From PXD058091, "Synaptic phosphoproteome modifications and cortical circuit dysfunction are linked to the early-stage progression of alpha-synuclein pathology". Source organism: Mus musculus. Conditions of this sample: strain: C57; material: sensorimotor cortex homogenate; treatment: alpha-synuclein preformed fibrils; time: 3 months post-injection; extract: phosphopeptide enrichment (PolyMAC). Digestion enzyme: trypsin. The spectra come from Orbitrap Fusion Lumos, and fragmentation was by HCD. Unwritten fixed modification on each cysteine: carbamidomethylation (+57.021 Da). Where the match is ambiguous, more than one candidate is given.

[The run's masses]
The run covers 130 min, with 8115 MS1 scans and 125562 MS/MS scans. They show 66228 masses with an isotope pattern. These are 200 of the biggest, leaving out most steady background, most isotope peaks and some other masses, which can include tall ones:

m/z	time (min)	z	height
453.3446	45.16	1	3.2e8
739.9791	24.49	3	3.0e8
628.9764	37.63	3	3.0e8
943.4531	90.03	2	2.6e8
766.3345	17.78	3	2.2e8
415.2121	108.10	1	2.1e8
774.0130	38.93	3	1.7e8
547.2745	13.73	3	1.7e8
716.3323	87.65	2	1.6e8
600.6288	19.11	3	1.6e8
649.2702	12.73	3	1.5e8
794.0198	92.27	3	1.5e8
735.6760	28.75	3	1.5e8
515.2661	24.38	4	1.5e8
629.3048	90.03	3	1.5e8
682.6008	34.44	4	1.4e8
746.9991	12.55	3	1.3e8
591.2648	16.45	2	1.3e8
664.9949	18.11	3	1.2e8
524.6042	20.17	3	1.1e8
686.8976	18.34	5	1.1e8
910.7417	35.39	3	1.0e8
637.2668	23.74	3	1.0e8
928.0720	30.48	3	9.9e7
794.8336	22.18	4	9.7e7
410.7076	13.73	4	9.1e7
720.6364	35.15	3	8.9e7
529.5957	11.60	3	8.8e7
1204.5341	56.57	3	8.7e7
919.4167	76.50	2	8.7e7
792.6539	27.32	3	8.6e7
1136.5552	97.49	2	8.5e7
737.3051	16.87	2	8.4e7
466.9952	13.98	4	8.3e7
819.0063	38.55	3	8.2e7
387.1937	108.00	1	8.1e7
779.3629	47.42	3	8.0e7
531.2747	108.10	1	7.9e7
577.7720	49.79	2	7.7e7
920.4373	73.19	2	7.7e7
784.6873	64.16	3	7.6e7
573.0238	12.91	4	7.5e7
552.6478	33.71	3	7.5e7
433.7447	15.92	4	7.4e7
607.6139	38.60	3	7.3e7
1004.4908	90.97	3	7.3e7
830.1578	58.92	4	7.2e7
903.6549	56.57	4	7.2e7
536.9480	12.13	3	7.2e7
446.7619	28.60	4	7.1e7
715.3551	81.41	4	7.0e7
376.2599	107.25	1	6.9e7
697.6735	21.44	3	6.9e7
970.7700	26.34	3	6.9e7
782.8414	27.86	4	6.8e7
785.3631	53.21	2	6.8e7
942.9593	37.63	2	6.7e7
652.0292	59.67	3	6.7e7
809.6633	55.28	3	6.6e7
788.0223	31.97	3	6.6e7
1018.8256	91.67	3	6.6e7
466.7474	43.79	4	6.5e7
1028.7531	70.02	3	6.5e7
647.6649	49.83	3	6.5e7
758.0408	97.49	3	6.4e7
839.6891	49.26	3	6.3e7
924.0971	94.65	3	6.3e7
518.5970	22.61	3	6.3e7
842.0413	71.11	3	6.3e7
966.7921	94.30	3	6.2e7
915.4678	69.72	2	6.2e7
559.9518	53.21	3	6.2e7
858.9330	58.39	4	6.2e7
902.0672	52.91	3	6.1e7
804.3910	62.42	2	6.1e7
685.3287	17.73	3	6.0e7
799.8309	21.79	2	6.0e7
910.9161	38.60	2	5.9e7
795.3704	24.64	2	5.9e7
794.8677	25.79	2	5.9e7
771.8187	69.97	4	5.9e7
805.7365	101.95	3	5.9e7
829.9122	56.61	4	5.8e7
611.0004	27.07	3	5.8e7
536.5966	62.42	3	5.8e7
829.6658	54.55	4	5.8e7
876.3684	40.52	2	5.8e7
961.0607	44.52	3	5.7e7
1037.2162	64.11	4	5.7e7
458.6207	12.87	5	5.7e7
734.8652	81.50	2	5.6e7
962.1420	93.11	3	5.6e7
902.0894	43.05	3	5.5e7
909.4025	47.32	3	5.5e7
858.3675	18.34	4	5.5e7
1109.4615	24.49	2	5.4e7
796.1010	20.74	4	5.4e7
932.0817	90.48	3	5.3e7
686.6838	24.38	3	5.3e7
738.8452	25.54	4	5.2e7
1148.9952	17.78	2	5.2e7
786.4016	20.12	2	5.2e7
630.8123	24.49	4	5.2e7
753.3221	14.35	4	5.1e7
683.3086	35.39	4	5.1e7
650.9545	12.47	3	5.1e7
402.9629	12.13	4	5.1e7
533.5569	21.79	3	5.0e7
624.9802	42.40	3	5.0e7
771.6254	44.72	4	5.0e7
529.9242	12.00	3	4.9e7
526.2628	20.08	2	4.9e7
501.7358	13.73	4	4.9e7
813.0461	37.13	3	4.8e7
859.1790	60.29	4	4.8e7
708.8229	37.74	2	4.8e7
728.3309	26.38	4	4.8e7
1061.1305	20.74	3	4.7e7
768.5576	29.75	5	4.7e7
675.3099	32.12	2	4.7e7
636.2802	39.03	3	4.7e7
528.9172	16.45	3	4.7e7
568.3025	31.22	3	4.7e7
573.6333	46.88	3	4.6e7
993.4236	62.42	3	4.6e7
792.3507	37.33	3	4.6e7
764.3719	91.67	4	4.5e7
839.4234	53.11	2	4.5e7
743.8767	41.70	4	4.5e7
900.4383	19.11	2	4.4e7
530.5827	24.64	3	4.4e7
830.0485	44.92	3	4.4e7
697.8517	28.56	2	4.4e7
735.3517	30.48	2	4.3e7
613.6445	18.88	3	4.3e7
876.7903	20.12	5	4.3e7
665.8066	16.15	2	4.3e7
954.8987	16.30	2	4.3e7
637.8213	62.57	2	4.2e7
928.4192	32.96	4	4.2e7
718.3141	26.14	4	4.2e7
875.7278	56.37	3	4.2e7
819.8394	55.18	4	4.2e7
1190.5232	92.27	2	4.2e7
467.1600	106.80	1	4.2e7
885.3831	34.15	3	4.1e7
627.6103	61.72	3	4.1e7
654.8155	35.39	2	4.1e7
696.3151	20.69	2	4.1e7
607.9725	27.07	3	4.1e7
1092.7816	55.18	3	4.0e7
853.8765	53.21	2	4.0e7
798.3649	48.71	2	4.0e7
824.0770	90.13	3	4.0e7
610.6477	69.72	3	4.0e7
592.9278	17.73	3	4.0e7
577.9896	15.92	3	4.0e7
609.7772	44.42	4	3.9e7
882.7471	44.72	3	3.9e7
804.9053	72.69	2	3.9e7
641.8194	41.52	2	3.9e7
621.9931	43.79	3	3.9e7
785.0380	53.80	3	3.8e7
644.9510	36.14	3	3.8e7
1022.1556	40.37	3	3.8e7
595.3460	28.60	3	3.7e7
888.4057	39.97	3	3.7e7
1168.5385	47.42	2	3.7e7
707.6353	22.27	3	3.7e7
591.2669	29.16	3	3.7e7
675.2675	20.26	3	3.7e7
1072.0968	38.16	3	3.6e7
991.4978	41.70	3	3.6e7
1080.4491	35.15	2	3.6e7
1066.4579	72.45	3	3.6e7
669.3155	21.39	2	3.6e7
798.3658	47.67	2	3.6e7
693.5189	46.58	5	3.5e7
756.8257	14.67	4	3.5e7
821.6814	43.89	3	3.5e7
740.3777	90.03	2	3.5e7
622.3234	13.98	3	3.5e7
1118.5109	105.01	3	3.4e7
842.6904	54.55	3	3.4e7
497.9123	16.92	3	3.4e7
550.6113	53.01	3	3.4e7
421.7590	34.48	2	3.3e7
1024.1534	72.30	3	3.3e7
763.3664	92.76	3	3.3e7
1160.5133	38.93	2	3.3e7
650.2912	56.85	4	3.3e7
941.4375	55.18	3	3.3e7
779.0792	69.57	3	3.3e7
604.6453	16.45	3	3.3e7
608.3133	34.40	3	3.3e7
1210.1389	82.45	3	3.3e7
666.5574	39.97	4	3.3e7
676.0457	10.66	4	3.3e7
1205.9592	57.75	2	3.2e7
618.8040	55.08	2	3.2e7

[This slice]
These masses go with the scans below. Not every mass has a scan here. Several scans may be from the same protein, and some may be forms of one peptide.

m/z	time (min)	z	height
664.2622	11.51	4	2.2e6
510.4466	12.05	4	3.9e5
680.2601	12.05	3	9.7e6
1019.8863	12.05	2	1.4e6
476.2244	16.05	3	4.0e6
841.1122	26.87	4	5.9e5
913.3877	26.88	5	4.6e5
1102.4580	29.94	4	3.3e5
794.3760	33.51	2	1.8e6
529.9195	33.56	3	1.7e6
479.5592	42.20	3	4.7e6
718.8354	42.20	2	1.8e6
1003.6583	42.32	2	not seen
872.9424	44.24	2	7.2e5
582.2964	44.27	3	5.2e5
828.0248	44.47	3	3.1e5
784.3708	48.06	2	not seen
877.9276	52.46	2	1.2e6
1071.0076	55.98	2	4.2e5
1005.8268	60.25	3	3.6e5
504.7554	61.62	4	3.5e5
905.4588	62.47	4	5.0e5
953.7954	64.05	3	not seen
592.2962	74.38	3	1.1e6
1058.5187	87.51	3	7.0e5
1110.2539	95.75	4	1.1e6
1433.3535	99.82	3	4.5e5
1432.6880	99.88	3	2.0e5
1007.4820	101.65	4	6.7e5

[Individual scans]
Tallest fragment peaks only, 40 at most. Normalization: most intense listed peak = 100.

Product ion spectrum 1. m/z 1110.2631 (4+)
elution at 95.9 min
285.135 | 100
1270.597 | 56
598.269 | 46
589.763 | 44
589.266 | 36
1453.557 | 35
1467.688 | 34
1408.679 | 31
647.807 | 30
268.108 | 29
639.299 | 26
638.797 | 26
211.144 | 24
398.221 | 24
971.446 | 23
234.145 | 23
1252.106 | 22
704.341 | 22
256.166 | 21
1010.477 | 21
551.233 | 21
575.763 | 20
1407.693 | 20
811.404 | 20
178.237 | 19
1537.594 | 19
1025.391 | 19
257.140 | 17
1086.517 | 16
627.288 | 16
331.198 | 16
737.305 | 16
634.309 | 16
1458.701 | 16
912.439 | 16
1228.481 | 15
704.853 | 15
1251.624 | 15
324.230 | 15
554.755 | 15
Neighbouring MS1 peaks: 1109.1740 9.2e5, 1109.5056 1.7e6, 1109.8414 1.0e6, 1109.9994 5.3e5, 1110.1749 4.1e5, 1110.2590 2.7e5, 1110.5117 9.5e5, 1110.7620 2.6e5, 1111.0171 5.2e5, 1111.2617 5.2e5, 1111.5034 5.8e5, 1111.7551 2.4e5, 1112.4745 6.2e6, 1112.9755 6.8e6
ID: FHLNDLACHSVLPLLLTSSHHNALLT[+79.9663]PESDCQWDSDSK
Estimated confidence: 35%
Alternatives: FHLNDLACHSVLPLLLTS[+79.9663]SHHNALLTPESDCQWDSDSK, 20%; FHLNDLACHSVLPLLLTSS[+79.9663]HHNALLTPESDCQWDSDSK, 20%; FHLNDLACHSVLPLLLT[+79.9663]SSHHNALLTPESDCQWDSDSK, 15%
These differ only in where the modification sits.
Marked peaks under the best match:
| m/z | ion |
|---|---|
| 211.144 | int LP |
| 234.145 | y2 |
| 257.140 | a2 |
| 285.135 | b2 |
| 324.230 | int LPL |
| 398.221 | b3 |
| 551.233 | y5 |
| 554.755 | b9 2+ |
| 589.266 | b10-H2O 2+ |
| 589.763 | b10-NH3 2+ |
| 598.269 | b10 2+ |
| 627.288 | b5 |
| 638.797 | b11-H2O 2+ |
| 639.299 | b11-NH3 2+ |
| 647.807 | b11 2+ |
| 704.341 | b12 2+ |
| 737.305 | y6 |
| 811.404 | b7 |
| 971.446 | b8 |
| 1025.391 | y8 |
| 1407.693 | b12 |
| 1453.557 | y12 |

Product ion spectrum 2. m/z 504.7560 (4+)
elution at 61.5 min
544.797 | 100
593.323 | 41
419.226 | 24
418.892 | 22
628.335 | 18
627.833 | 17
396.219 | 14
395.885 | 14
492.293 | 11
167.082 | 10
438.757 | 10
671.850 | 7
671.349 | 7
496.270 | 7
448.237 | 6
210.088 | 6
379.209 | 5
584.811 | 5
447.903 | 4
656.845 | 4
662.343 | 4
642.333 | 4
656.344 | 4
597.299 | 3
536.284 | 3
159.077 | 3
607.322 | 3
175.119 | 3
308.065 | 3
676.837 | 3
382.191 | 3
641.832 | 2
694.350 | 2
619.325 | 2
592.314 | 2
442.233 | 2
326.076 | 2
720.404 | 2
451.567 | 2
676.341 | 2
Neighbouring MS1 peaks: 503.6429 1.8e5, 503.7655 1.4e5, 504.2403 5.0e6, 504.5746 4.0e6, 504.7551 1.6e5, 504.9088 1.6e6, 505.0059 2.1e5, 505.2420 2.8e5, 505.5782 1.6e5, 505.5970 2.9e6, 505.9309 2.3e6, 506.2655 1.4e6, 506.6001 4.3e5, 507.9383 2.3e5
ID: RRASTQFSFVY[+79.9663]LAHPR
Estimated confidence: 40%
Alternatives: RRASTQFS[+79.9663]FVYLAHPR, 15%; none of these, 45%
These differ only in where the modification sits.
Marked peaks under the best match:
| m/z | ion |
|---|---|
| 175.119 | y1 |

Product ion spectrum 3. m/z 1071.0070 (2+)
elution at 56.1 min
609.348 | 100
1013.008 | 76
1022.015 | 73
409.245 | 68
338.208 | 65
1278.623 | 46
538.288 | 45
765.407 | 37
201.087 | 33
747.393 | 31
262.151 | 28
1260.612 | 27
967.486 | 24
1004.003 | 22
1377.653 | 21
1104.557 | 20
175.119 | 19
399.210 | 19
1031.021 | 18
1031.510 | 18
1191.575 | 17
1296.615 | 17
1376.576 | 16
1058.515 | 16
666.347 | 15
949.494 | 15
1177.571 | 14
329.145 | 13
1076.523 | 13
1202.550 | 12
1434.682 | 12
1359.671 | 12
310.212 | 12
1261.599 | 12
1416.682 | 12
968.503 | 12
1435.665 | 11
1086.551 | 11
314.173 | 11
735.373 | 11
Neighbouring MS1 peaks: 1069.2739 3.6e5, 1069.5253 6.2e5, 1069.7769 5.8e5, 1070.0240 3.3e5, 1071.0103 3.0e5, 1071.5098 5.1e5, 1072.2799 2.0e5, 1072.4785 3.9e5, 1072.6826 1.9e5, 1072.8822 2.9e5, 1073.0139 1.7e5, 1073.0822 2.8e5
ID: [-17.0265]-QLLAEQVSSHTTSS[+79.9663]PLHSR
Estimated confidence: 45%
Alternatives: [-17.0265]-QLLAEQVSSHTT[+79.9663]SSPLHSR, 30%; [-17.0265]-QLLAEQVSSHT[+79.9663]TSSPLHSR, 20%
These differ only in where the modification sits.
Marked peaks under the best match:
| m/z | ion |
|---|---|
| 175.119 | y1 |
| 201.087 | int AE |
| 262.151 | y2 |
| 310.212 | a3 |
| 314.173 | int LAE |
| 329.145 | int AEQ |
| 338.208 | b3 |
| 399.210 | y3 |
| 409.245 | b4 |
| 538.288 | b5 |
| 609.348 | y5 |
| 666.347 | b6 |
| 747.393 | b7-H2O |
| 765.407 | b7 |
| 967.486 | y9-H3PO4 |
| 1022.015 | precursor-H3PO4 2+ |
| 1058.515 | b10-H2O |
| 1076.523 | b10 |
| 1104.557 | y10-H3PO4 |
| 1177.571 | b11 |
| 1191.575 | y11-H3PO4 |
| 1260.612 | b12-H2O |
| 1261.599 | b12-NH3 |
| 1278.623 | b12 |
| 1434.682 | b14-H3PO4 |

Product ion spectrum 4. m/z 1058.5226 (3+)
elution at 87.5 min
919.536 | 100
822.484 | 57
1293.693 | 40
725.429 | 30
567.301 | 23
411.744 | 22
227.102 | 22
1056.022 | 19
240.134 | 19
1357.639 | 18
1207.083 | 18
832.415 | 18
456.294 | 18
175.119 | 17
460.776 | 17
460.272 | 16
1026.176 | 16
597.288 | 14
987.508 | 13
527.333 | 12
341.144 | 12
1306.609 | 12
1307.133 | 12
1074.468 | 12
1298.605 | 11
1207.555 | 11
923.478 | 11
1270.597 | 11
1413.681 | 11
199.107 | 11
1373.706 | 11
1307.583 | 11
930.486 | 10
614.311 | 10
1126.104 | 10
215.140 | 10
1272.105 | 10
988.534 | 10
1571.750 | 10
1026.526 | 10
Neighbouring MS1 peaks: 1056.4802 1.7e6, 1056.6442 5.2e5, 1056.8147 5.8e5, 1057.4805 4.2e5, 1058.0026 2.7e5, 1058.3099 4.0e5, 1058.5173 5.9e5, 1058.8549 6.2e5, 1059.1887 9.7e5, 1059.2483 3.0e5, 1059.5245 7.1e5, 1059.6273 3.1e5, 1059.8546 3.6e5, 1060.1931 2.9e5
ID: LSGINEIPRPFS[+79.9663]PPVTSNTS[+79.9663]PPPTAPLAR
Estimated confidence: 50%
Alternatives: LSGINEIPRPFS[+79.9663]PPVTS[+79.9663]NTSPPPTAPLAR, 15%; LSGINEIPRPFS[+79.9663]PPVT[+79.9663]SNTSPPPTAPLAR, 5%; LSGINEIPRPFSPPVTS[+79.9663]NTS[+79.9663]PPPTAPLAR, 5%; none of these, 25%
These differ only in where the modification sits.
Marked peaks under the best match:
| m/z | ion |
|---|---|
| 175.119 | y1 |
| 199.107 | int PT |
| 240.134 | b3-H2O |
| 411.744 | y8 2+ |
| 456.294 | y4 |
| 460.272 | y9 2+ |
| 460.776 | y9 2+ isotope |
| 527.333 | y5 |
| 597.288 | b6-NH3 |
| 614.311 | b6 |
| 725.429 | y7 |
| 822.484 | y8 |
| 919.536 | y9 |
| 1272.105 | y23-NH3 2+ |
| 1293.693 | b12-H3PO4 |
| 1571.750 | y15-NH3 |

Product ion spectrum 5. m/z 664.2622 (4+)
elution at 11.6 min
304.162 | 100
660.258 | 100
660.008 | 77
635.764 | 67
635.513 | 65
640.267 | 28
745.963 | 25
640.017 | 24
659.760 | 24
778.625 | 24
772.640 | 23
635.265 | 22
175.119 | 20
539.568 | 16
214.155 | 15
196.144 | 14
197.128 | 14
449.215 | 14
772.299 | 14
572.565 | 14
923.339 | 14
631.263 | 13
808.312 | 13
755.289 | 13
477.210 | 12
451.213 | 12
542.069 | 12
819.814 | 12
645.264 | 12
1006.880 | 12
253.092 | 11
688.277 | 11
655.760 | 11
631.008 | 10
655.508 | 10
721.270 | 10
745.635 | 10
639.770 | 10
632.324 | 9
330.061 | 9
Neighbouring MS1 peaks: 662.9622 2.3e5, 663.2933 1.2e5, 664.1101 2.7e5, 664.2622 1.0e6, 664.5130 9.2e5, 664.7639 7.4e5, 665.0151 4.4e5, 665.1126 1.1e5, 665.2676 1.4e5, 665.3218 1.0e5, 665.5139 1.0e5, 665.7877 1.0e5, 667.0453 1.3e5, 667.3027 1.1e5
ID: QLDHESDDADREDEERS[+79.9663]QDER
Estimated confidence: 55%
Alternatives: QLDHES[+79.9663]DDADREDEERSQDER, 5%; none of these, 40%
These differ only in where the modification sits.
Marked peaks under the best match:
| m/z | ion |
|---|---|
| 175.119 | y1 |
| 214.155 | a2 |
| 304.162 | y2 |
| 451.213 | y7-H3PO4 2+ |
| 477.210 | b4-NH3 |
| 639.770 | precursor-H3PO4 4+ |
| 640.017 | precursor-H3PO4 4+ isotope |
| 640.267 | precursor-H3PO4 4+ 2nd isotope |
| 659.760 | precursor-H2O 4+ |
| 660.008 | precursor-NH3 4+ |
| 660.258 | precursor-NH3 4+ isotope |
| 745.963 | b18 3+ |
| 755.289 | b13-NH3 2+ |
| 808.312 | b7-NH3 |
| 819.814 | b14-NH3 2+ |
| 923.339 | b8-NH3 |

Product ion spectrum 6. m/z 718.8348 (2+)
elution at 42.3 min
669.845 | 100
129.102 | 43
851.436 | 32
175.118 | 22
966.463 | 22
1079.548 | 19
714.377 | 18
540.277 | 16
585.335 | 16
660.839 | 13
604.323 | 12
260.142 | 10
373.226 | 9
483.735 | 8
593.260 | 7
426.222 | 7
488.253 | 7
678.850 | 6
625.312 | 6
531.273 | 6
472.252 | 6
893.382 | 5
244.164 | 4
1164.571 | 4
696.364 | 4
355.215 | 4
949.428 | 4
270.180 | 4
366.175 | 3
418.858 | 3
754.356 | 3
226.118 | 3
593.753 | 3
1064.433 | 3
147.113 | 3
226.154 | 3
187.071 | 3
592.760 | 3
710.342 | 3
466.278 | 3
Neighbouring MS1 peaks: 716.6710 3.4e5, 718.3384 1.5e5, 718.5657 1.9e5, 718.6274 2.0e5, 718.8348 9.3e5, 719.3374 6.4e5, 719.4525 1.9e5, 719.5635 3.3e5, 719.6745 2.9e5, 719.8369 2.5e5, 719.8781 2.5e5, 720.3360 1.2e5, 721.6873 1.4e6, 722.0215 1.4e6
ID: MKLDHELS[+79.9663]LDR
Estimated confidence: 99%
Marked peaks:
| m/z | ion |
|---|---|
| 175.118 | y1 |
| 260.142 | b2 |
| 355.215 | b3-H2O |
| 366.175 | int LDH |
| 373.226 | b3 |
| 426.222 | y7-H3PO4 2+ |
| 472.252 | y4-H3PO4 |
| 483.735 | y8-H3PO4 2+ |
| 488.253 | b4 |
| 540.277 | y9-H3PO4 2+ |
| 585.335 | y5-H3PO4 |
| 604.323 | y10-H3PO4 2+ |
| 625.312 | b5 |
| 669.845 | precursor-H3PO4 2+ |
| 714.377 | y6-H3PO4 |
| 754.356 | b6 |
| 851.436 | y7-H3PO4 |
| 966.463 | y8-H3PO4 |
| 1064.433 | y8 |
| 1079.548 | y9-H3PO4 |
| 1164.571 | b10-H3PO4 |

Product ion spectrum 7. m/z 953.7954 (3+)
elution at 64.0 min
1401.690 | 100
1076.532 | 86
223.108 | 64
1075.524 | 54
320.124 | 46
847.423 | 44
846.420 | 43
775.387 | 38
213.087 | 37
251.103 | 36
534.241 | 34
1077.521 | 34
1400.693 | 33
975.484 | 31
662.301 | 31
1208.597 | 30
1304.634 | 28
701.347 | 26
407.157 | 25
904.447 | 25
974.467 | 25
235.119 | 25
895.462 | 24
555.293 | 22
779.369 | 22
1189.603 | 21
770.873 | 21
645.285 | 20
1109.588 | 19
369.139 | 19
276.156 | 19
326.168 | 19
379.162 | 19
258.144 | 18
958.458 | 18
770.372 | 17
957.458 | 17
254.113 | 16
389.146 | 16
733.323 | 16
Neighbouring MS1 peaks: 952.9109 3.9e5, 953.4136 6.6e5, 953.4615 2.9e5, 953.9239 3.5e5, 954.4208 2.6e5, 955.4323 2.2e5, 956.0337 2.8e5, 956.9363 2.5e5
ID: RNTCNSTEKPEELVRTPEEANAGEK
Estimated confidence: 20%
Alternatives: S[+79.9663]QSLPHSATVTLSGTSDPHALADSALSK isolated at M+1, 10%; none of these, 70%
Marked peaks under the best match:
| m/z | ion |
|---|---|
| 258.144 | y2-H2O |
| 276.156 | y2 |
| 958.458 | b16 2+ |

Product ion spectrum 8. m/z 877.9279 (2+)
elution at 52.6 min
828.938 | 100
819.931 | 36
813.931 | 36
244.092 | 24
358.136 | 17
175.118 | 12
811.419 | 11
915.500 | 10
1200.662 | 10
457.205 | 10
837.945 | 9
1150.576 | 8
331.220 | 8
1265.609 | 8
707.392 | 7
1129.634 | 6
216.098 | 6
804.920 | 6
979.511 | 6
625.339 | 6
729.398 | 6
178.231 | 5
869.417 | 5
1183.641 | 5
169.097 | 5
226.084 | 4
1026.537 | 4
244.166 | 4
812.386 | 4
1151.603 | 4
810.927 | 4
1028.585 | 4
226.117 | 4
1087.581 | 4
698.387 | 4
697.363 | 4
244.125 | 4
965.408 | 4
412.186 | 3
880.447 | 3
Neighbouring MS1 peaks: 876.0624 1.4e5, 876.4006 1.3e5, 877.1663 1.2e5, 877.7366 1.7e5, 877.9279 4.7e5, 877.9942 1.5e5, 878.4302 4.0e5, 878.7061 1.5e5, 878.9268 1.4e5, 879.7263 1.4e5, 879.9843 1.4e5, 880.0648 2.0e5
ID: NENVATLSVSS[+79.9663]LERR
Estimated confidence: 50%
Alternatives: NENVATLSVS[+79.9663]SLERR, 40%; NENVATLS[+79.9663]VSSLERR, 5%
These differ only in where the modification sits.
Marked peaks under the best match:
| m/z | ion |
|---|---|
| 175.118 | y1 |
| 216.098 | a2 |
| 226.084 | b2-H2O |
| 244.092 | b2 |
| 331.220 | y2 |
| 358.136 | b3 |
| 457.205 | b4 |
| 707.392 | y13-H3PO4 2+ |
| 729.398 | y6-H3PO4 |
| 828.938 | precursor-H3PO4 2+ |
| 869.417 | precursor-NH3 2+ |
| 915.500 | y8-H3PO4 |
| 1028.585 | y9-H3PO4 |
| 1129.634 | y10-H3PO4 |
| 1200.662 | y11-H3PO4 |

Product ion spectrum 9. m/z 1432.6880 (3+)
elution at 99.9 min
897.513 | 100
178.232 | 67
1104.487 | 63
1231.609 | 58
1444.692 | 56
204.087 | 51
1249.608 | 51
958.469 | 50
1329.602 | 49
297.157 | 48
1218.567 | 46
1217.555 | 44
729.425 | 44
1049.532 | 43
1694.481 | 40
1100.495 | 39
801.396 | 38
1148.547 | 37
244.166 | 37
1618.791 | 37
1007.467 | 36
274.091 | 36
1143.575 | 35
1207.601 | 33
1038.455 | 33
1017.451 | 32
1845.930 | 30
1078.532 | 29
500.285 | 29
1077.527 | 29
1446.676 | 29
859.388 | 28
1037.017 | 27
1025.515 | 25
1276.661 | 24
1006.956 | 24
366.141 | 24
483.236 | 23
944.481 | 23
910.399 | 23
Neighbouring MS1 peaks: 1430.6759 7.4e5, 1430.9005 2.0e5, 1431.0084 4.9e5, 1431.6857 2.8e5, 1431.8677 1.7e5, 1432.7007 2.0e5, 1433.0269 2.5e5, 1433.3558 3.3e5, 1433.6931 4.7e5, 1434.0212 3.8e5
ID: LRTES[+79.9663]IEEHATPNSAPAQWPGVSSLINLLSSAQDEDQPK
Estimated confidence: 35%
Alternatives: LRTESIEEHAT[+79.9663]PNSAPAQWPGVSSLINLLSSAQDEDQPK, 35%; LRTESIEEHATPNS[+79.9663]APAQWPGVSSLINLLSSAQDEDQPK, 10%
These differ only in where the modification sits.
Marked peaks under the best match:
| m/z | ion |
|---|---|
| 244.166 | y2 |
| 297.157 | int PAQ |
| 483.236 | int PAQW |
| 500.285 | b4 |
| 859.388 | y7 |
| 1006.956 | b18 2+ |
| 1017.451 | y9 |
| 1038.455 | b8 |
| 1049.532 | y20 2+ |
| 1077.527 | b9-H3PO4 |
| 1078.532 | b9-H3PO4 isotope |
| 1104.487 | y10 |
| 1217.555 | y11 |
| 1218.567 | y11 isotope |
| 1249.608 | b11-H3PO4 |
| 1329.602 | b11-H2O |
| 1444.692 | y13 |
| 1618.791 | b15-H3PO4 |

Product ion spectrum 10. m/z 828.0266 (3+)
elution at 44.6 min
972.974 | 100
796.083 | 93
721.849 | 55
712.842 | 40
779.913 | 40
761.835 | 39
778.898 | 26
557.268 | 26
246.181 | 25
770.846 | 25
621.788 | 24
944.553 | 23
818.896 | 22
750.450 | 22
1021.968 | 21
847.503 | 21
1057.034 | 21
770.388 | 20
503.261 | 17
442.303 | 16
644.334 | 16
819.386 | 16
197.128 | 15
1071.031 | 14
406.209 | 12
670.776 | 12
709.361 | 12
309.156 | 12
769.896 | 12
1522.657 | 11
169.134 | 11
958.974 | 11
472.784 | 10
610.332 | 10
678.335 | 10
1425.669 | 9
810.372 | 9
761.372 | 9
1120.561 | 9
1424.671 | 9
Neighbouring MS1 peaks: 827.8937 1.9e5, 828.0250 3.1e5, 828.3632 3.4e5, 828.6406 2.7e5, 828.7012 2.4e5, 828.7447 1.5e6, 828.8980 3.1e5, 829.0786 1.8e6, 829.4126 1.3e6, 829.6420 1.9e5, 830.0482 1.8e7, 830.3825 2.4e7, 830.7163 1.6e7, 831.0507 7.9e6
ID: RGCCY[+79.9663]SGSLQECPPGPPAPRR
Estimated confidence: 20%
Alternatives: RGCCYSGS[+79.9663]LQECPPGPPAPRR, 20%; RGCCYS[+79.9663]GSLQECPPGPPAPRR, 20%; none of these, 40%
These differ only in where the modification sits.
Marked peaks under the best match:
| m/z | ion |
|---|---|
| 472.784 | y9 2+ |
| 750.450 | y7 |
| 847.503 | y8 |
| 944.553 | y9 |

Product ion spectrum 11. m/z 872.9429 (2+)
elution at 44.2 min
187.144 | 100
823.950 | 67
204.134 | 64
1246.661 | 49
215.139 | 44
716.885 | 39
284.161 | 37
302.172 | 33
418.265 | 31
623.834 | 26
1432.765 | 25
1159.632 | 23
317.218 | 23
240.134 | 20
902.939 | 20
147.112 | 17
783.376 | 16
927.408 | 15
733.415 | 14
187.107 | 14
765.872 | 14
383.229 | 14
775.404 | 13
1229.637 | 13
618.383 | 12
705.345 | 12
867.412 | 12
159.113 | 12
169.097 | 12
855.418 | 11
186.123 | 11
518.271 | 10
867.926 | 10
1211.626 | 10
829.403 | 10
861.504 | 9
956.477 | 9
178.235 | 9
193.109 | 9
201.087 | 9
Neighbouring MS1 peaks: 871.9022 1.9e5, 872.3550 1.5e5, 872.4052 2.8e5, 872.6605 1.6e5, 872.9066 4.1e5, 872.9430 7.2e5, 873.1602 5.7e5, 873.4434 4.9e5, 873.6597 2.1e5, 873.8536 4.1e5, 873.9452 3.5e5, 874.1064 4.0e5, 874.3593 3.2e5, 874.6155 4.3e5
ID: TISVSGS[+79.9663]TAKDTVTIGK
Estimated confidence: 55%
Alternatives: TISVSGST[+79.9663]AKDTVTIGK, 40%; TISVS[+79.9663]GSTAKDTVTIGK, 5%
These differ only in where the modification sits.
Marked peaks under the best match:
| m/z | ion |
|---|---|
| 147.112 | y1 |
| 186.123 | y2-H2O |
| 187.107 | y2-NH3 |
| 187.144 | a2 |
| 204.134 | y2 |
| 215.139 | b2 |
| 284.161 | b3-H2O |
| 302.172 | b3 |
| 317.218 | y3 |
| 383.229 | b4-H2O |
| 418.265 | y4 |
| 618.383 | y6 |
| 623.834 | y13-H3PO4 2+ |
| 716.885 | y15-H3PO4 2+ |
| 733.415 | y7 |
| 765.872 | y15 2+ |
| 823.950 | precursor-H3PO4 2+ |
| 861.504 | y8 |
| 1159.632 | y12-H3PO4 |
| 1229.637 | b13-H3PO4 |
| 1246.661 | y13-H3PO4 |
| 1432.765 | y15-H3PO4 |

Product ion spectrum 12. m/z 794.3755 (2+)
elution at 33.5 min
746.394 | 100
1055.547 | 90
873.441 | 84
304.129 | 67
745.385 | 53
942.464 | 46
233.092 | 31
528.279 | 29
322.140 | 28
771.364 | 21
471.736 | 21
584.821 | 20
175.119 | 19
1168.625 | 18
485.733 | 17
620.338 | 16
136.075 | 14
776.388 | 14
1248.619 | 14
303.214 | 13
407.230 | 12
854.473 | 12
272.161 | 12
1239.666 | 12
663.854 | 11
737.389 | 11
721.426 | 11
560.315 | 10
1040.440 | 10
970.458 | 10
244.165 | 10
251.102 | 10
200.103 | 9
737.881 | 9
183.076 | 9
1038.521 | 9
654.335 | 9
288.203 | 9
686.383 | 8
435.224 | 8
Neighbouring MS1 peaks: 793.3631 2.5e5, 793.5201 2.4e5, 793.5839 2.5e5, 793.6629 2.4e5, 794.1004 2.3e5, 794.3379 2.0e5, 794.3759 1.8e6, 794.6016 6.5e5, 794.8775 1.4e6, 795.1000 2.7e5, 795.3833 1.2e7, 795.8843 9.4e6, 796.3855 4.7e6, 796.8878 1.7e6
ID: YSALLS[+79.9663]PSEQEKR
Estimated confidence: 99%
Marked peaks:
| m/z | ion |
|---|---|
| 136.075 | immonium Y |
| 175.119 | y1 |
| 233.092 | b2-H2O |
| 251.102 | b2 |
| 272.161 | int SAL |
| 303.214 | y2 |
| 304.129 | b3-H2O |
| 322.140 | b3 |
| 407.230 | a4 |
| 435.224 | b4 |
| 471.736 | y8-H3PO4 2+ |
| 528.279 | y9-H3PO4 2+ |
| 560.315 | y4 |
| 584.821 | y10-H3PO4 2+ |
| 620.338 | y11-H3PO4 2+ |
| 663.854 | y12-H3PO4 2+ |
| 745.385 | precursor-H3PO4 2+ |
| 776.388 | y6 |
| 873.441 | y7 |
| 942.464 | y8-H3PO4 |
| 1040.440 | y8 |
| 1055.547 | y9-H3PO4 |
| 1168.625 | y10-H3PO4 |
| 1239.666 | y11-H3PO4 |

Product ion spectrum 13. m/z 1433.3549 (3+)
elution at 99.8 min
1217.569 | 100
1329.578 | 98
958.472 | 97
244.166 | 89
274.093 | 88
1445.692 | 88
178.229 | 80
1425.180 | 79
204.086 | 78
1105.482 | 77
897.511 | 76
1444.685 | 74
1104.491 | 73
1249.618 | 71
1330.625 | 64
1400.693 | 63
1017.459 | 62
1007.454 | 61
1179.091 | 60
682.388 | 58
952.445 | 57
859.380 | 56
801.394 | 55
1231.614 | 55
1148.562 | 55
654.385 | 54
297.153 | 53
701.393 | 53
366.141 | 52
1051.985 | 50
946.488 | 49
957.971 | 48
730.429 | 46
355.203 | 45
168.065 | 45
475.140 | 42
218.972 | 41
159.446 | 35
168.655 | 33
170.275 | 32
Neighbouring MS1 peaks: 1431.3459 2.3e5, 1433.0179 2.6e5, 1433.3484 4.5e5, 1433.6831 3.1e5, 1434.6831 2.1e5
ID: LRTES[+79.9663]IEEHATPNSAPAQWPGVSSLINLLSSAQDEDQPK isolated at M+2
Estimated confidence: 35%
Alternatives: LRTESIEEHAT[+79.9663]PNSAPAQWPGVSSLINLLSSAQDEDQPK isolated at M+2, 25%; LRT[+79.9663]ESIEEHATPNSAPAQWPGVSSLINLLSSAQDEDQPK isolated at M+2, 15%; LRTESIEEHATPNS[+79.9663]APAQWPGVSSLINLLSSAQDEDQPK isolated at M+2, 10%; none of these, 15%
These differ only in where the modification sits.
Marked peaks under the best match:
| m/z | ion |
|---|---|
| 244.166 | y2 |
| 355.203 | y3-NH3 |
| 682.388 | b6-H3PO4 |
| 859.380 | y7 |
| 957.971 | b18-H3PO4 2+ |
| 958.472 | b18-H3PO4 2+ isotope |
| 1017.459 | y9 |
| 1104.491 | y10 |
| 1148.562 | b10-H3PO4 |
| 1217.569 | y11 |
| 1249.618 | b11-H3PO4 |
| 1329.578 | b11-H2O |
| 1330.625 | y12 |
| 1444.685 | y13 |
| 1445.692 | y13 isotope |

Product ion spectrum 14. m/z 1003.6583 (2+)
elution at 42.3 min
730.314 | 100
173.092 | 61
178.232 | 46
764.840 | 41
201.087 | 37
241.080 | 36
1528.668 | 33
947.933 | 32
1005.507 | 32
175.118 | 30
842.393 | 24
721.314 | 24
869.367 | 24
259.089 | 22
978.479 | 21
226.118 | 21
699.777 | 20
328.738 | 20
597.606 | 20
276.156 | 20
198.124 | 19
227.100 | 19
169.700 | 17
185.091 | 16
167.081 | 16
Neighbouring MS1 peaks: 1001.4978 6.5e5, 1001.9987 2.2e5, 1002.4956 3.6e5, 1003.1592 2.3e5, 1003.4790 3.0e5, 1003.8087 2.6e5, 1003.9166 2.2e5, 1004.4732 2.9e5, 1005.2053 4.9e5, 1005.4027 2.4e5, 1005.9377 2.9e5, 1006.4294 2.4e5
ID: no confident match

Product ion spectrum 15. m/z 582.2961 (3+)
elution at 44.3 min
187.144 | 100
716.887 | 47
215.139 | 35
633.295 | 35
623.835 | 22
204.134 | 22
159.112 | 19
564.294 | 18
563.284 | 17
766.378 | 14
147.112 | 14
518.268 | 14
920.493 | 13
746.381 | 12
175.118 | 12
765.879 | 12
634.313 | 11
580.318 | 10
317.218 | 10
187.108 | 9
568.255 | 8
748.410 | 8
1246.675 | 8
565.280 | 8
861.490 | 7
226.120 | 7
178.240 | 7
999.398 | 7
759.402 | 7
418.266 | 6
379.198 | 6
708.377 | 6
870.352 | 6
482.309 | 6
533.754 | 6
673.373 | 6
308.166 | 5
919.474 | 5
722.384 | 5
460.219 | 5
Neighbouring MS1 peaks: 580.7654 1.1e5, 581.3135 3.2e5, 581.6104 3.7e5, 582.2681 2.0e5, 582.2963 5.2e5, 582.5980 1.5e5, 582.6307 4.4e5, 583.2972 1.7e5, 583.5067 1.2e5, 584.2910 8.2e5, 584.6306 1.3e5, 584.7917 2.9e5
ID: TISVSGS[+79.9663]TAKDTVTIGK
Estimated confidence: 55%
Alternatives: TISVSGST[+79.9663]AKDTVTIGK, 20%; TISVSGSTAKDT[+79.9663]VTIGK, 10%; TISVS[+79.9663]GSTAKDTVTIGK, 5%
These differ only in where the modification sits.
Marked peaks under the best match:
| m/z | ion |
|---|---|
| 147.112 | y1 |
| 159.112 | y3 2+ |
| 187.108 | y2-NH3 |
| 187.144 | a2 |
| 204.134 | y2 |
| 215.139 | b2 |
| 317.218 | y3 |
| 418.266 | y4 |
| 580.318 | y12-H3PO4 2+ |
| 623.835 | y13-H3PO4 2+ |
| 673.373 | y14-H3PO4 2+ |
| 716.887 | y15-H3PO4 2+ |
| 722.384 | b15-H3PO4 2+ |
| 765.879 | y15 2+ |
| 766.378 | y15 2+ isotope |
Probable co-eluting peptide: HMALDMGNEIDTQNR/3 at m/z 582.26, with y1 175.118, y4 518.268, b5 568.255, y5 633.295, y6 746.381, b9 999.398

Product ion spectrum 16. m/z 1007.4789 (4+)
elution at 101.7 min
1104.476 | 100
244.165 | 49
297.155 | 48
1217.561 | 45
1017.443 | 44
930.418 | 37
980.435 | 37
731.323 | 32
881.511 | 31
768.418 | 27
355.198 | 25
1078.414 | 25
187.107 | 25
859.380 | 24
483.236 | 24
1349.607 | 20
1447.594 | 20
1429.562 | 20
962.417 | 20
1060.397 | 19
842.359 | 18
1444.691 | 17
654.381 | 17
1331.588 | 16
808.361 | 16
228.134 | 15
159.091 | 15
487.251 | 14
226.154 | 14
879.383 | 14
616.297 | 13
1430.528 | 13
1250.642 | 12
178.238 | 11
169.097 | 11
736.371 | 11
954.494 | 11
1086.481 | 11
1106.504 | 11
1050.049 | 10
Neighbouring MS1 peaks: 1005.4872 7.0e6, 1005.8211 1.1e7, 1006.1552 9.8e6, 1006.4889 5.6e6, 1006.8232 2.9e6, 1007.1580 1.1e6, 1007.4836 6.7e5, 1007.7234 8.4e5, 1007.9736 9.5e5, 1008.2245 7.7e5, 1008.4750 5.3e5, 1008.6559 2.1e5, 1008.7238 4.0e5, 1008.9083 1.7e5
ID: TES[+79.9663]IEEHATPNSAPAQWPGVSSLINLLSSAQDEDQPK
Estimated confidence: 65%
Alternatives: T[+79.9663]ESIEEHATPNSAPAQWPGVSSLINLLSSAQDEDQPK, 20%; none of these, 15%
These differ only in where the modification sits.
Marked peaks under the best match:
| m/z | ion |
|---|---|
| 159.091 | immonium W |
| 169.097 | int AP |
| 187.107 | int VS |
| 226.154 | y2-H2O |
| 228.134 | int IN |
| 244.165 | y2 |
| 297.155 | int PAQ |
| 355.198 | y3-NH3 |
| 483.236 | int PAQW |
| 487.251 | y4 |
| 616.297 | y5 |
| 731.323 | y6 |
| 808.361 | b7-H3PO4 |
| 842.359 | y7-NH3 |
| 859.380 | y7 |
| 879.383 | b8-H3PO4 |
| 930.418 | y8 |
| 980.435 | b9-H3PO4 |
| 1017.443 | y9 |
| 1060.397 | b9-H2O |
| 1078.414 | b9 |
| 1086.481 | y10-H2O |
| 1104.476 | y10 |
| 1217.561 | y11 |
| 1349.607 | b13-H3PO4 |
| 1429.562 | b13-H2O |
| 1430.528 | b13-NH3 |
| 1444.691 | y13 |
| 1447.594 | b13 |

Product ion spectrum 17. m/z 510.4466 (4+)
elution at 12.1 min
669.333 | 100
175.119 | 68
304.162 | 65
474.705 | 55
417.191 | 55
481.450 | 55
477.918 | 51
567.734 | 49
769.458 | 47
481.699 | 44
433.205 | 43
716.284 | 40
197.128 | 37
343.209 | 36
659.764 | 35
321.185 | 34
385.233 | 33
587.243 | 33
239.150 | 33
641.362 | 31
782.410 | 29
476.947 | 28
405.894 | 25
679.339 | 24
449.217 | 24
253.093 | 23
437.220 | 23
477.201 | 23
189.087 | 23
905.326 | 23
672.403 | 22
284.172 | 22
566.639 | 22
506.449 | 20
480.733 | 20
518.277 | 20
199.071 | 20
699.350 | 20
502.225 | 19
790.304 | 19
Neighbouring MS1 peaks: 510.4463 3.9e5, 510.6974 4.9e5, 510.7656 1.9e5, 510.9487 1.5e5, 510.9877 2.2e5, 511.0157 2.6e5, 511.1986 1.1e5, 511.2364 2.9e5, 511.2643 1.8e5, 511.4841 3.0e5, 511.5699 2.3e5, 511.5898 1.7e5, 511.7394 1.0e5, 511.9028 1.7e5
ID: QLDHES[+79.9663]DDADREDEER
Estimated confidence: 90%
Marked peaks:
| m/z | ion |
|---|---|
| 175.119 | y1 |
| 304.162 | y2 |
| 417.191 | y6 2+ |
| 433.205 | y3 |
| 474.705 | y7 2+ |
| 567.734 | y9 2+ |
| 659.764 | y11-H3PO4 2+ |

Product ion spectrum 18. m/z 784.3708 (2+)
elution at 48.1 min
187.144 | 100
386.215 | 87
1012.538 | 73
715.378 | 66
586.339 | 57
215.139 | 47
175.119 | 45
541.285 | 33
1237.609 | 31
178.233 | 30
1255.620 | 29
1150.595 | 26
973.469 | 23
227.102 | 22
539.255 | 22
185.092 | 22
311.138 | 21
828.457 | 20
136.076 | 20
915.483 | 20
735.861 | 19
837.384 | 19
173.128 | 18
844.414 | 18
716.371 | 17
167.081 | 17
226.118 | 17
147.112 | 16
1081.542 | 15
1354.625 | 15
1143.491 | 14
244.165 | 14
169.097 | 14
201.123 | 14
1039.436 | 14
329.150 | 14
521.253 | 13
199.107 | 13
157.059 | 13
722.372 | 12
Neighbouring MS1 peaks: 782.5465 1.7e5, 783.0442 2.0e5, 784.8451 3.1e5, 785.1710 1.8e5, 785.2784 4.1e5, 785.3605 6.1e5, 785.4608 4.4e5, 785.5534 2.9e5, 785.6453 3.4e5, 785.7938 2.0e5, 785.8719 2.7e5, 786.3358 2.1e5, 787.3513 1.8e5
ID: TISSS[+79.9663]PSIESLPGGR
Estimated confidence: 90%
Marked peaks:
| m/z | ion |
|---|---|
| 167.081 | int PS-H2O |
| 173.128 | int IS-CO |
| 175.119 | y1 |
| 185.092 | int PS |
| 187.144 | a2 |
| 201.123 | int IS |
| 215.139 | b2 |
| 386.215 | y4 |
| 541.285 | y11-H3PO4 2+ |
| 586.339 | y6 |
| 715.378 | y7 |
| 828.457 | y8 |
| 915.483 | y9 |
| 1012.538 | y10 |
| 1255.620 | y13-H3PO4 |

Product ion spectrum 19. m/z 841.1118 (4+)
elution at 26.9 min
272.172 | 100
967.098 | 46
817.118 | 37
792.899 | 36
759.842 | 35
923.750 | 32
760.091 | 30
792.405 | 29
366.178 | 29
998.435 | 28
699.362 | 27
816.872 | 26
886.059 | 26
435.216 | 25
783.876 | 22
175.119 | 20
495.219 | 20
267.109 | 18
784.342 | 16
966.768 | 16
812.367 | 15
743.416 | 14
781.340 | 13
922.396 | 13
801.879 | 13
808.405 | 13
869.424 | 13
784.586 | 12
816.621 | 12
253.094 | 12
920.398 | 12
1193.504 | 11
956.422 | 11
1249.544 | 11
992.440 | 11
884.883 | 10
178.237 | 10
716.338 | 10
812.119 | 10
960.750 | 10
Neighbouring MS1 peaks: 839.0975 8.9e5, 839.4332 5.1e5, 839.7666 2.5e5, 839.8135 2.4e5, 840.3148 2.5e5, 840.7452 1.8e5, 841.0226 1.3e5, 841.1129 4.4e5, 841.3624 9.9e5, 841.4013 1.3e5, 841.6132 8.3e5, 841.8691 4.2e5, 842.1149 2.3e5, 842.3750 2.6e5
ID: LDHELSLDRESEAGTGSSEHEDGEREGS[+79.9663]PR
Estimated confidence: 90%
Marked peaks:
| m/z | ion |
|---|---|
| 175.119 | y1 |
| 272.172 | y2 |
| 366.178 | b3 |
| 435.216 | y8-H3PO4 2+ |
| 495.219 | b4 |
| 781.340 | y6 |
| 816.621 | precursor-H3PO4 4+ |
| 816.872 | precursor-H3PO4 4+ isotope |
| 817.118 | precursor-H3PO4 4+ 2nd isotope |
| 869.424 | y8-H3PO4 |
| 884.883 | y17-H3PO4 2+ |
| 920.398 | y18-H3PO4 2+ |
| 998.435 | b19-H2O 2+ |

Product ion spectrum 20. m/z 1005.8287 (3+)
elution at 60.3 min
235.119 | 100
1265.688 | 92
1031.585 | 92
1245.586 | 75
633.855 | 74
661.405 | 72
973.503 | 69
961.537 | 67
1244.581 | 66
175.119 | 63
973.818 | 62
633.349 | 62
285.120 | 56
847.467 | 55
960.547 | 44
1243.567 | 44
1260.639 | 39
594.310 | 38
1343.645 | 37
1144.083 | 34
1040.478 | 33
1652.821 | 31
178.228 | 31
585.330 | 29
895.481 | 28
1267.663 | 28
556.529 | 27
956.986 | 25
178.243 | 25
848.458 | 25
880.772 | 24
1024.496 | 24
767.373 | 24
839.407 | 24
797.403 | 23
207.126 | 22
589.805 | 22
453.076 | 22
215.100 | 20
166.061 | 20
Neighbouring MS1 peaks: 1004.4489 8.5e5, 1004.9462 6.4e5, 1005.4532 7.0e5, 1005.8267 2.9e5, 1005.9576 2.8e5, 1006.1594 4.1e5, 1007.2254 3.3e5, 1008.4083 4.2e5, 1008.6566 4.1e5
ID: S[+79.9663]QSLPHSATVTLSGTSDPHALADSALSKR isolated at M+1
Estimated confidence: 60%
Alternatives: SQS[+79.9663]LPHSATVTLSGTSDPHALADSALSKR isolated at M+1, 10%; SQSLPHS[+79.9663]ATVTLSGTSDPHALADSALSKR isolated at M+1, 5%; none of these, 25%
These differ only in where the modification sits.
Marked peaks under the best match:
| m/z | ion |
|---|---|
| 175.119 | y1 |
| 285.120 | b3-H3PO4 |
| 633.349 | y12 2+ |
| 633.855 | y12 2+ isotope |
| 661.405 | y6 |
| 847.467 | y8 |
| 960.547 | y9 |
| 1031.585 | y10 |
| 1265.688 | y12 |

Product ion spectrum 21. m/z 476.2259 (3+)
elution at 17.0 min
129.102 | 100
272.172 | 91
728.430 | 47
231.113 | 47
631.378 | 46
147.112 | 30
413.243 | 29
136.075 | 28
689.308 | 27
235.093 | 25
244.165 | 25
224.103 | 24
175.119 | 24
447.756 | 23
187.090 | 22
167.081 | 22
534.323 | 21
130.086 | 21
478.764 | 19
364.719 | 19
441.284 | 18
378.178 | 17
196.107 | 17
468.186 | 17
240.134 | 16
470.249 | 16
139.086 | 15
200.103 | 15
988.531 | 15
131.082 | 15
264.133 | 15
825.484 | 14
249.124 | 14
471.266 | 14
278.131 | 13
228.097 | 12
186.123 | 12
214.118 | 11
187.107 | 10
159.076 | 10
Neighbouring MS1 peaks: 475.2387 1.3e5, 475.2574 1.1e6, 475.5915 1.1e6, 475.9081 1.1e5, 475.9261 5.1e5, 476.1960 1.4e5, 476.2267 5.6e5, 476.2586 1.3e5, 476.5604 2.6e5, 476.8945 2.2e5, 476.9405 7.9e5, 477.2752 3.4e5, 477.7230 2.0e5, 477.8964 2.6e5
ID: EFTGS[+79.9663]PPPSATKK
Estimated confidence: 95%
Alternatives: EFT[+79.9663]GSPPPSATKK, 5%
These differ only in where the modification sits.
Marked peaks under the best match:
| m/z | ion |
|---|---|
| 129.102 | y1-H2O |
| 130.086 | y1-NH3 |
| 147.112 | y1 |
| 249.124 | a2 |
| 364.719 | y7 2+ |
| 413.243 | y8 2+ |
| 447.756 | y9-H3PO4 2+ |
| 534.323 | y5 |
| 631.378 | y6 |
| 728.430 | y7 |
| 825.484 | y8 |

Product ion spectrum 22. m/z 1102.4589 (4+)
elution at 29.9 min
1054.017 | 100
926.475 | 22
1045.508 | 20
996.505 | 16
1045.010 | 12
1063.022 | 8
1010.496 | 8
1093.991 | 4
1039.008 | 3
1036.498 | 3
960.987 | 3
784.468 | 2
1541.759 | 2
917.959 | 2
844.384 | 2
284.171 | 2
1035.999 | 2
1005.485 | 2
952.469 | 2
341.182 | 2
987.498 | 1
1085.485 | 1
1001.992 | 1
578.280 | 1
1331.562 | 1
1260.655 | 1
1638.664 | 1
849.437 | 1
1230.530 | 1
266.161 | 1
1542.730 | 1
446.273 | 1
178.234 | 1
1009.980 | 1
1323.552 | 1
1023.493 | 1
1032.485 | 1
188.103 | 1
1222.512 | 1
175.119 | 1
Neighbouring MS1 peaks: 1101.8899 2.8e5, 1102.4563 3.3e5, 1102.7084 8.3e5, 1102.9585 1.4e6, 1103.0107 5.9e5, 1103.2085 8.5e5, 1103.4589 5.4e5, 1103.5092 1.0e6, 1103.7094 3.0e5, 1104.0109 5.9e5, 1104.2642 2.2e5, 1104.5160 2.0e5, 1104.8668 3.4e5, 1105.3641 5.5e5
ID: QSGLYDGQTHQTVTNCAQDRES[+79.9663]PDGSYTEEQSQESEHK
Estimated confidence: 30%
Alternatives: QS[+79.9663]GLYDGQTHQTVTNCAQDRESPDGSYTEEQSQESEHK, 5%; none of these, 65%
These differ only in where the modification sits.
Marked peaks under the best match:
| m/z | ion |
|---|---|
| 188.103 | a2 |
| 266.161 | y2-H2O |
| 284.171 | y2 |
| 844.384 | y7 |
| 1230.530 | y10 |
| 1331.562 | y11 |
| 1638.664 | y14 |

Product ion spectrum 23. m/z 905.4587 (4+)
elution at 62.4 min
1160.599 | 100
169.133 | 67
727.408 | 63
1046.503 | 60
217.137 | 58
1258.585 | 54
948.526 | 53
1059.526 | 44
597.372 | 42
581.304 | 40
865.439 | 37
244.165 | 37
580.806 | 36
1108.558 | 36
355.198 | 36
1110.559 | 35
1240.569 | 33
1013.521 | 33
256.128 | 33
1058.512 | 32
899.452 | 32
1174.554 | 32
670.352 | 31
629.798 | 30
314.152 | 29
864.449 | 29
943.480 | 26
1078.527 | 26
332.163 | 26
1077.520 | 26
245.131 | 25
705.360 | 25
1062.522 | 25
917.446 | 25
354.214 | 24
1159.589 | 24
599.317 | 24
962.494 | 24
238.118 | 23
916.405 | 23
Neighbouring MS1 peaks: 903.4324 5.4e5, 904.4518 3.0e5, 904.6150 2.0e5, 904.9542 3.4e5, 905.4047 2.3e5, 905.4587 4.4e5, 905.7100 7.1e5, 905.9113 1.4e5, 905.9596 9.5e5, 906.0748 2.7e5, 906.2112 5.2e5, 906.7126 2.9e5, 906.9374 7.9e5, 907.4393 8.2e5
ID: LMSLLTSPHQPPPPPPASASPSAVPN[+0.9840]GPQS[+79.9663]PKQPK
Estimated confidence: 60%
Alternatives: none of these, 40%
Marked peaks:
| m/z | ion |
|---|---|
| 217.137 | a2 |
| 238.118 | int PAS-H2O |
| 244.165 | y2 |
| 245.131 | b2 |
| 256.128 | int PAS |
| 314.152 | b3-H2O |
| 332.163 | b3 |
| 354.214 | y3-H2O |
| 355.198 | y3-NH3 |
| 580.806 | y11-H3PO4 2+ |
| 581.304 | y11-H3PO4 2+ isotope |
| 597.372 | y5 |
| 629.798 | y11 2+ |
| 948.526 | y9-H3PO4 |
| 1046.503 | y9 |
| 1160.599 | y11-H3PO4 |
| 1240.569 | y11-H2O |
| 1258.585 | y11 |

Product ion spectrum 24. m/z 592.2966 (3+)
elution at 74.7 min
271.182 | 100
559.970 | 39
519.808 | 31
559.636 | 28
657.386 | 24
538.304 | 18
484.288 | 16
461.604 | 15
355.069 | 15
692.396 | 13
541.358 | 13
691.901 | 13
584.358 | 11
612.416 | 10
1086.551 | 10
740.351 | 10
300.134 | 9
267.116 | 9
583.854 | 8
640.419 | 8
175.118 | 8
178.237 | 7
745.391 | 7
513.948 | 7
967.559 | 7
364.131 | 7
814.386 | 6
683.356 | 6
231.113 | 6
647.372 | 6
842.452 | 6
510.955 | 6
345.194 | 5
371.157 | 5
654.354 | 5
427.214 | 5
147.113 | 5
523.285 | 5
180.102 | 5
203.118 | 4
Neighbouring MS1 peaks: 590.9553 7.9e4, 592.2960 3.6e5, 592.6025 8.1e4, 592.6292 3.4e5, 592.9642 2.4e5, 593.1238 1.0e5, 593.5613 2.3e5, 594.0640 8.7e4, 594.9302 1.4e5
ID: M[+15.9949]FS[+79.9663]FKAPTIDIRPR
Estimated confidence: 99%
Marked peaks:
| m/z | ion |
|---|---|
| 175.118 | y1 |
| 231.113 | b2-CH4SO |
| 267.116 | a2 |
| 271.182 | y4 2+ |
| 364.131 | b3-H3PO4 |
| 484.288 | y8 2+ |
| 519.808 | y9 2+ |
| 541.358 | y4 |
| 559.636 | precursor-H3PO4 3+ |
| 559.970 | precursor-H3PO4 3+ isotope |
| 583.854 | y10 2+ |
| 584.358 | y10 2+ isotope |
| 657.386 | y11 2+ |
| 691.901 | y12-H3PO4 2+ |
| 967.559 | y8 |

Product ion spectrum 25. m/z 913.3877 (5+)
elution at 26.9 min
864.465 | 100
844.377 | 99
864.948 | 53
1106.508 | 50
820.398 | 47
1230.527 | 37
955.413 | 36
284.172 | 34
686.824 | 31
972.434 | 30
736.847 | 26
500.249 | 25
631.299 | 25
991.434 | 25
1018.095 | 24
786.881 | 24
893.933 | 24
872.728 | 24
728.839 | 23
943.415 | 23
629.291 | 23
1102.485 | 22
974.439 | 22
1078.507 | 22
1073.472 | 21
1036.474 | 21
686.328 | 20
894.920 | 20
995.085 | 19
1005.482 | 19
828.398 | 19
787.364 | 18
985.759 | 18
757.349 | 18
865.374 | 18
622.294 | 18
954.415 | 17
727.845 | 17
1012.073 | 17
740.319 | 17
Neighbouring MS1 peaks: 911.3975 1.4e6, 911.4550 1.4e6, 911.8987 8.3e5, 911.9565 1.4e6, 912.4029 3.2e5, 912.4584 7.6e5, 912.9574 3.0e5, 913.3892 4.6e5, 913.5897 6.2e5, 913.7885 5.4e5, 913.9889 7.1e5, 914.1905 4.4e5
ID: RQSGLYDGQTHQTVTNCAQDRES[+79.9663]PDGSYTEEQSQESEHK
Estimated confidence: 60%
Alternatives: RQSGLYDGQTHQTVTNCAQDRESPDGS[+79.9663]YTEEQSQESEHK, 15%; RQSGLYDGQTHQTVTNCAQDRESPDGSYT[+79.9663]EEQSQESEHK, 5%; none of these, 20%
These differ only in where the modification sits.
Marked peaks under the best match:
| m/z | ion |
|---|---|
| 284.172 | y2 |
| 500.249 | y4 |
| 622.294 | b11 2+ |
| 629.291 | y5 |
| 686.328 | b12 2+ |
| 686.824 | b12 2+ isotope |
| 727.845 | b13-H2O 2+ |
| 736.847 | b13 2+ |
| 740.319 | y6-NH3 |
| 757.349 | y6 |
| 820.398 | b7 |
| 828.398 | b15-NH3 2+ |
| 844.377 | y7 |
| 893.933 | b16 2+ |
| 954.415 | y8-H2O |
| 955.413 | y8-NH3 |
| 972.434 | y8 |
| 1005.482 | b9 |
| 1073.472 | b19 2+ |
| 1106.508 | b10 |
| 1230.527 | y10 |

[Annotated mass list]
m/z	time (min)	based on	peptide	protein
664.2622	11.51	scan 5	QLDHESDDADREDEERS[+79.9663]QDER (uncertain)	Dmxl2, if the peptide is right
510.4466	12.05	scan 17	QLDHES[+79.9663]DDADREDEER	Dmxl2
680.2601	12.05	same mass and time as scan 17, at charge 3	QLDHES[+79.9663]DDADREDEER	Dmxl2
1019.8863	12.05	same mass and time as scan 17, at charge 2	QLDHES[+79.9663]DDADREDEER	Dmxl2
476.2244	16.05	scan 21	EFTGS[+79.9663]PPPSATKK (site uncertain)	Tbc1d5
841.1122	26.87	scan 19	LDHELSLDRESEAGTGSSEHEDGEREGS[+79.9663]PR	Dmxl2
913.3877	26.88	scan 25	RQSGLYDGQTHQTVTNCAQDRES[+79.9663]PDGSYTEEQSQESEHK (uncertain)	Fnbp1, if the peptide is right
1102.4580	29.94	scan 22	QSGLYDGQTHQTVTNCAQDRES[+79.9663]PDGSYTEEQSQESEHK (only a guess)	Fnbp1, if the peptide is right
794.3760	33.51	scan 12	YSALLS[+79.9663]PSEQEKR	Acap2
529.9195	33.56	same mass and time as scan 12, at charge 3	YSALLS[+79.9663]PSEQEKR	Acap2
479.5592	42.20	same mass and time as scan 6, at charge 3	MKLDHELS[+79.9663]LDR	Dmxl2
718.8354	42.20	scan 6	MKLDHELS[+79.9663]LDR	Dmxl2
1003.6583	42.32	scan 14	unlabelled	-
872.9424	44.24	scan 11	TISVSGS[+79.9663]TAKDTVTIGK (site uncertain)	Dmxl2
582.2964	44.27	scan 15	TISVSGS[+79.9663]TAKDTVTIGK (site uncertain)	Dmxl2
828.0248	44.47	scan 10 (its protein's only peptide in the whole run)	RGCCY[+79.9663]SGSLQECPPGPPAPRR (only a guess)	Sox10, if the peptide is right (rests on one peptide)
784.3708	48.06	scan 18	TISSS[+79.9663]PSIESLPGGR	Tbc1d5
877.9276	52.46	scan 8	NENVATLSVSS[+79.9663]LERR (site uncertain)	Adgrb1
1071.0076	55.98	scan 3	[-17.0265]-QLLAEQVSSHTTSS[+79.9663]PLHSR (site uncertain)	Stx16
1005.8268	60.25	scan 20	S[+79.9663]QSLPHSATVTLSGTSDPHALADSALSKR isolated at M+1 (uncertain)	Tbc1d22a, if the peptide is right
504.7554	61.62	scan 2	RRASTQFSFVY[+79.9663]LAHPR (only a guess)	Dmxl2, if the peptide is right
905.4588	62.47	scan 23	LMSLLTSPHQPPPPPPASASPSAVPN[+0.9840]GPQS[+79.9663]PKQPK (uncertain)	Fnbp1, if the peptide is right
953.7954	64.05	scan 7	RNTCNSTEKPEELVRTPEEANAGEK (only a guess)	-
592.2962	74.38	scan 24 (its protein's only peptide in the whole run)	M[+15.9949]FS[+79.9663]FKAPTIDIRPR	Gabrg2 (rests on one peptide)
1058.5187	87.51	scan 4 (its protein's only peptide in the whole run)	LSGINEIPRPFS[+79.9663]PPVTSNTS[+79.9663]PPPTAPLAR (only a guess)	Fcho2, if the peptide is right (rests on one peptide)
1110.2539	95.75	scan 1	FHLNDLACHSVLPLLLTSSHHNALLT[+79.9663]PESDCQWDSDSK (site uncertain)	Dmxl2
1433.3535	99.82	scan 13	LRTES[+79.9663]IEEHATPNSAPAQWPGVSSLINLLSSAQDEDQPK isolated at M+2 (site uncertain)	Dmxl2
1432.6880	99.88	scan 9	LRTES[+79.9663]IEEHATPNSAPAQWPGVSSLINLLSSAQDEDQPK (site uncertain)	Dmxl2
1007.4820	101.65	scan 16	TES[+79.9663]IEEHATPNSAPAQWPGVSSLINLLSSAQDEDQPK (site uncertain)	Dmxl2

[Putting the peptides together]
- Scans 1, 6, 9, 11, 13, 15, 16, 17 and 19: 7 peptides of DmX-like protein 2 (Dmxl2, Q8BPN8). These scans cover residues 418-433, 444-475, 650-687, 1397-1413 and 2296-2334 of its 3032 residues. Scans 2 and 5 may belong here too.
- Scans 18 and 21: 2 peptides of TBC1 domain family member 5 (Tbc1d5, Q80XQ2). These scans cover residues 559-586 of its 815 residues.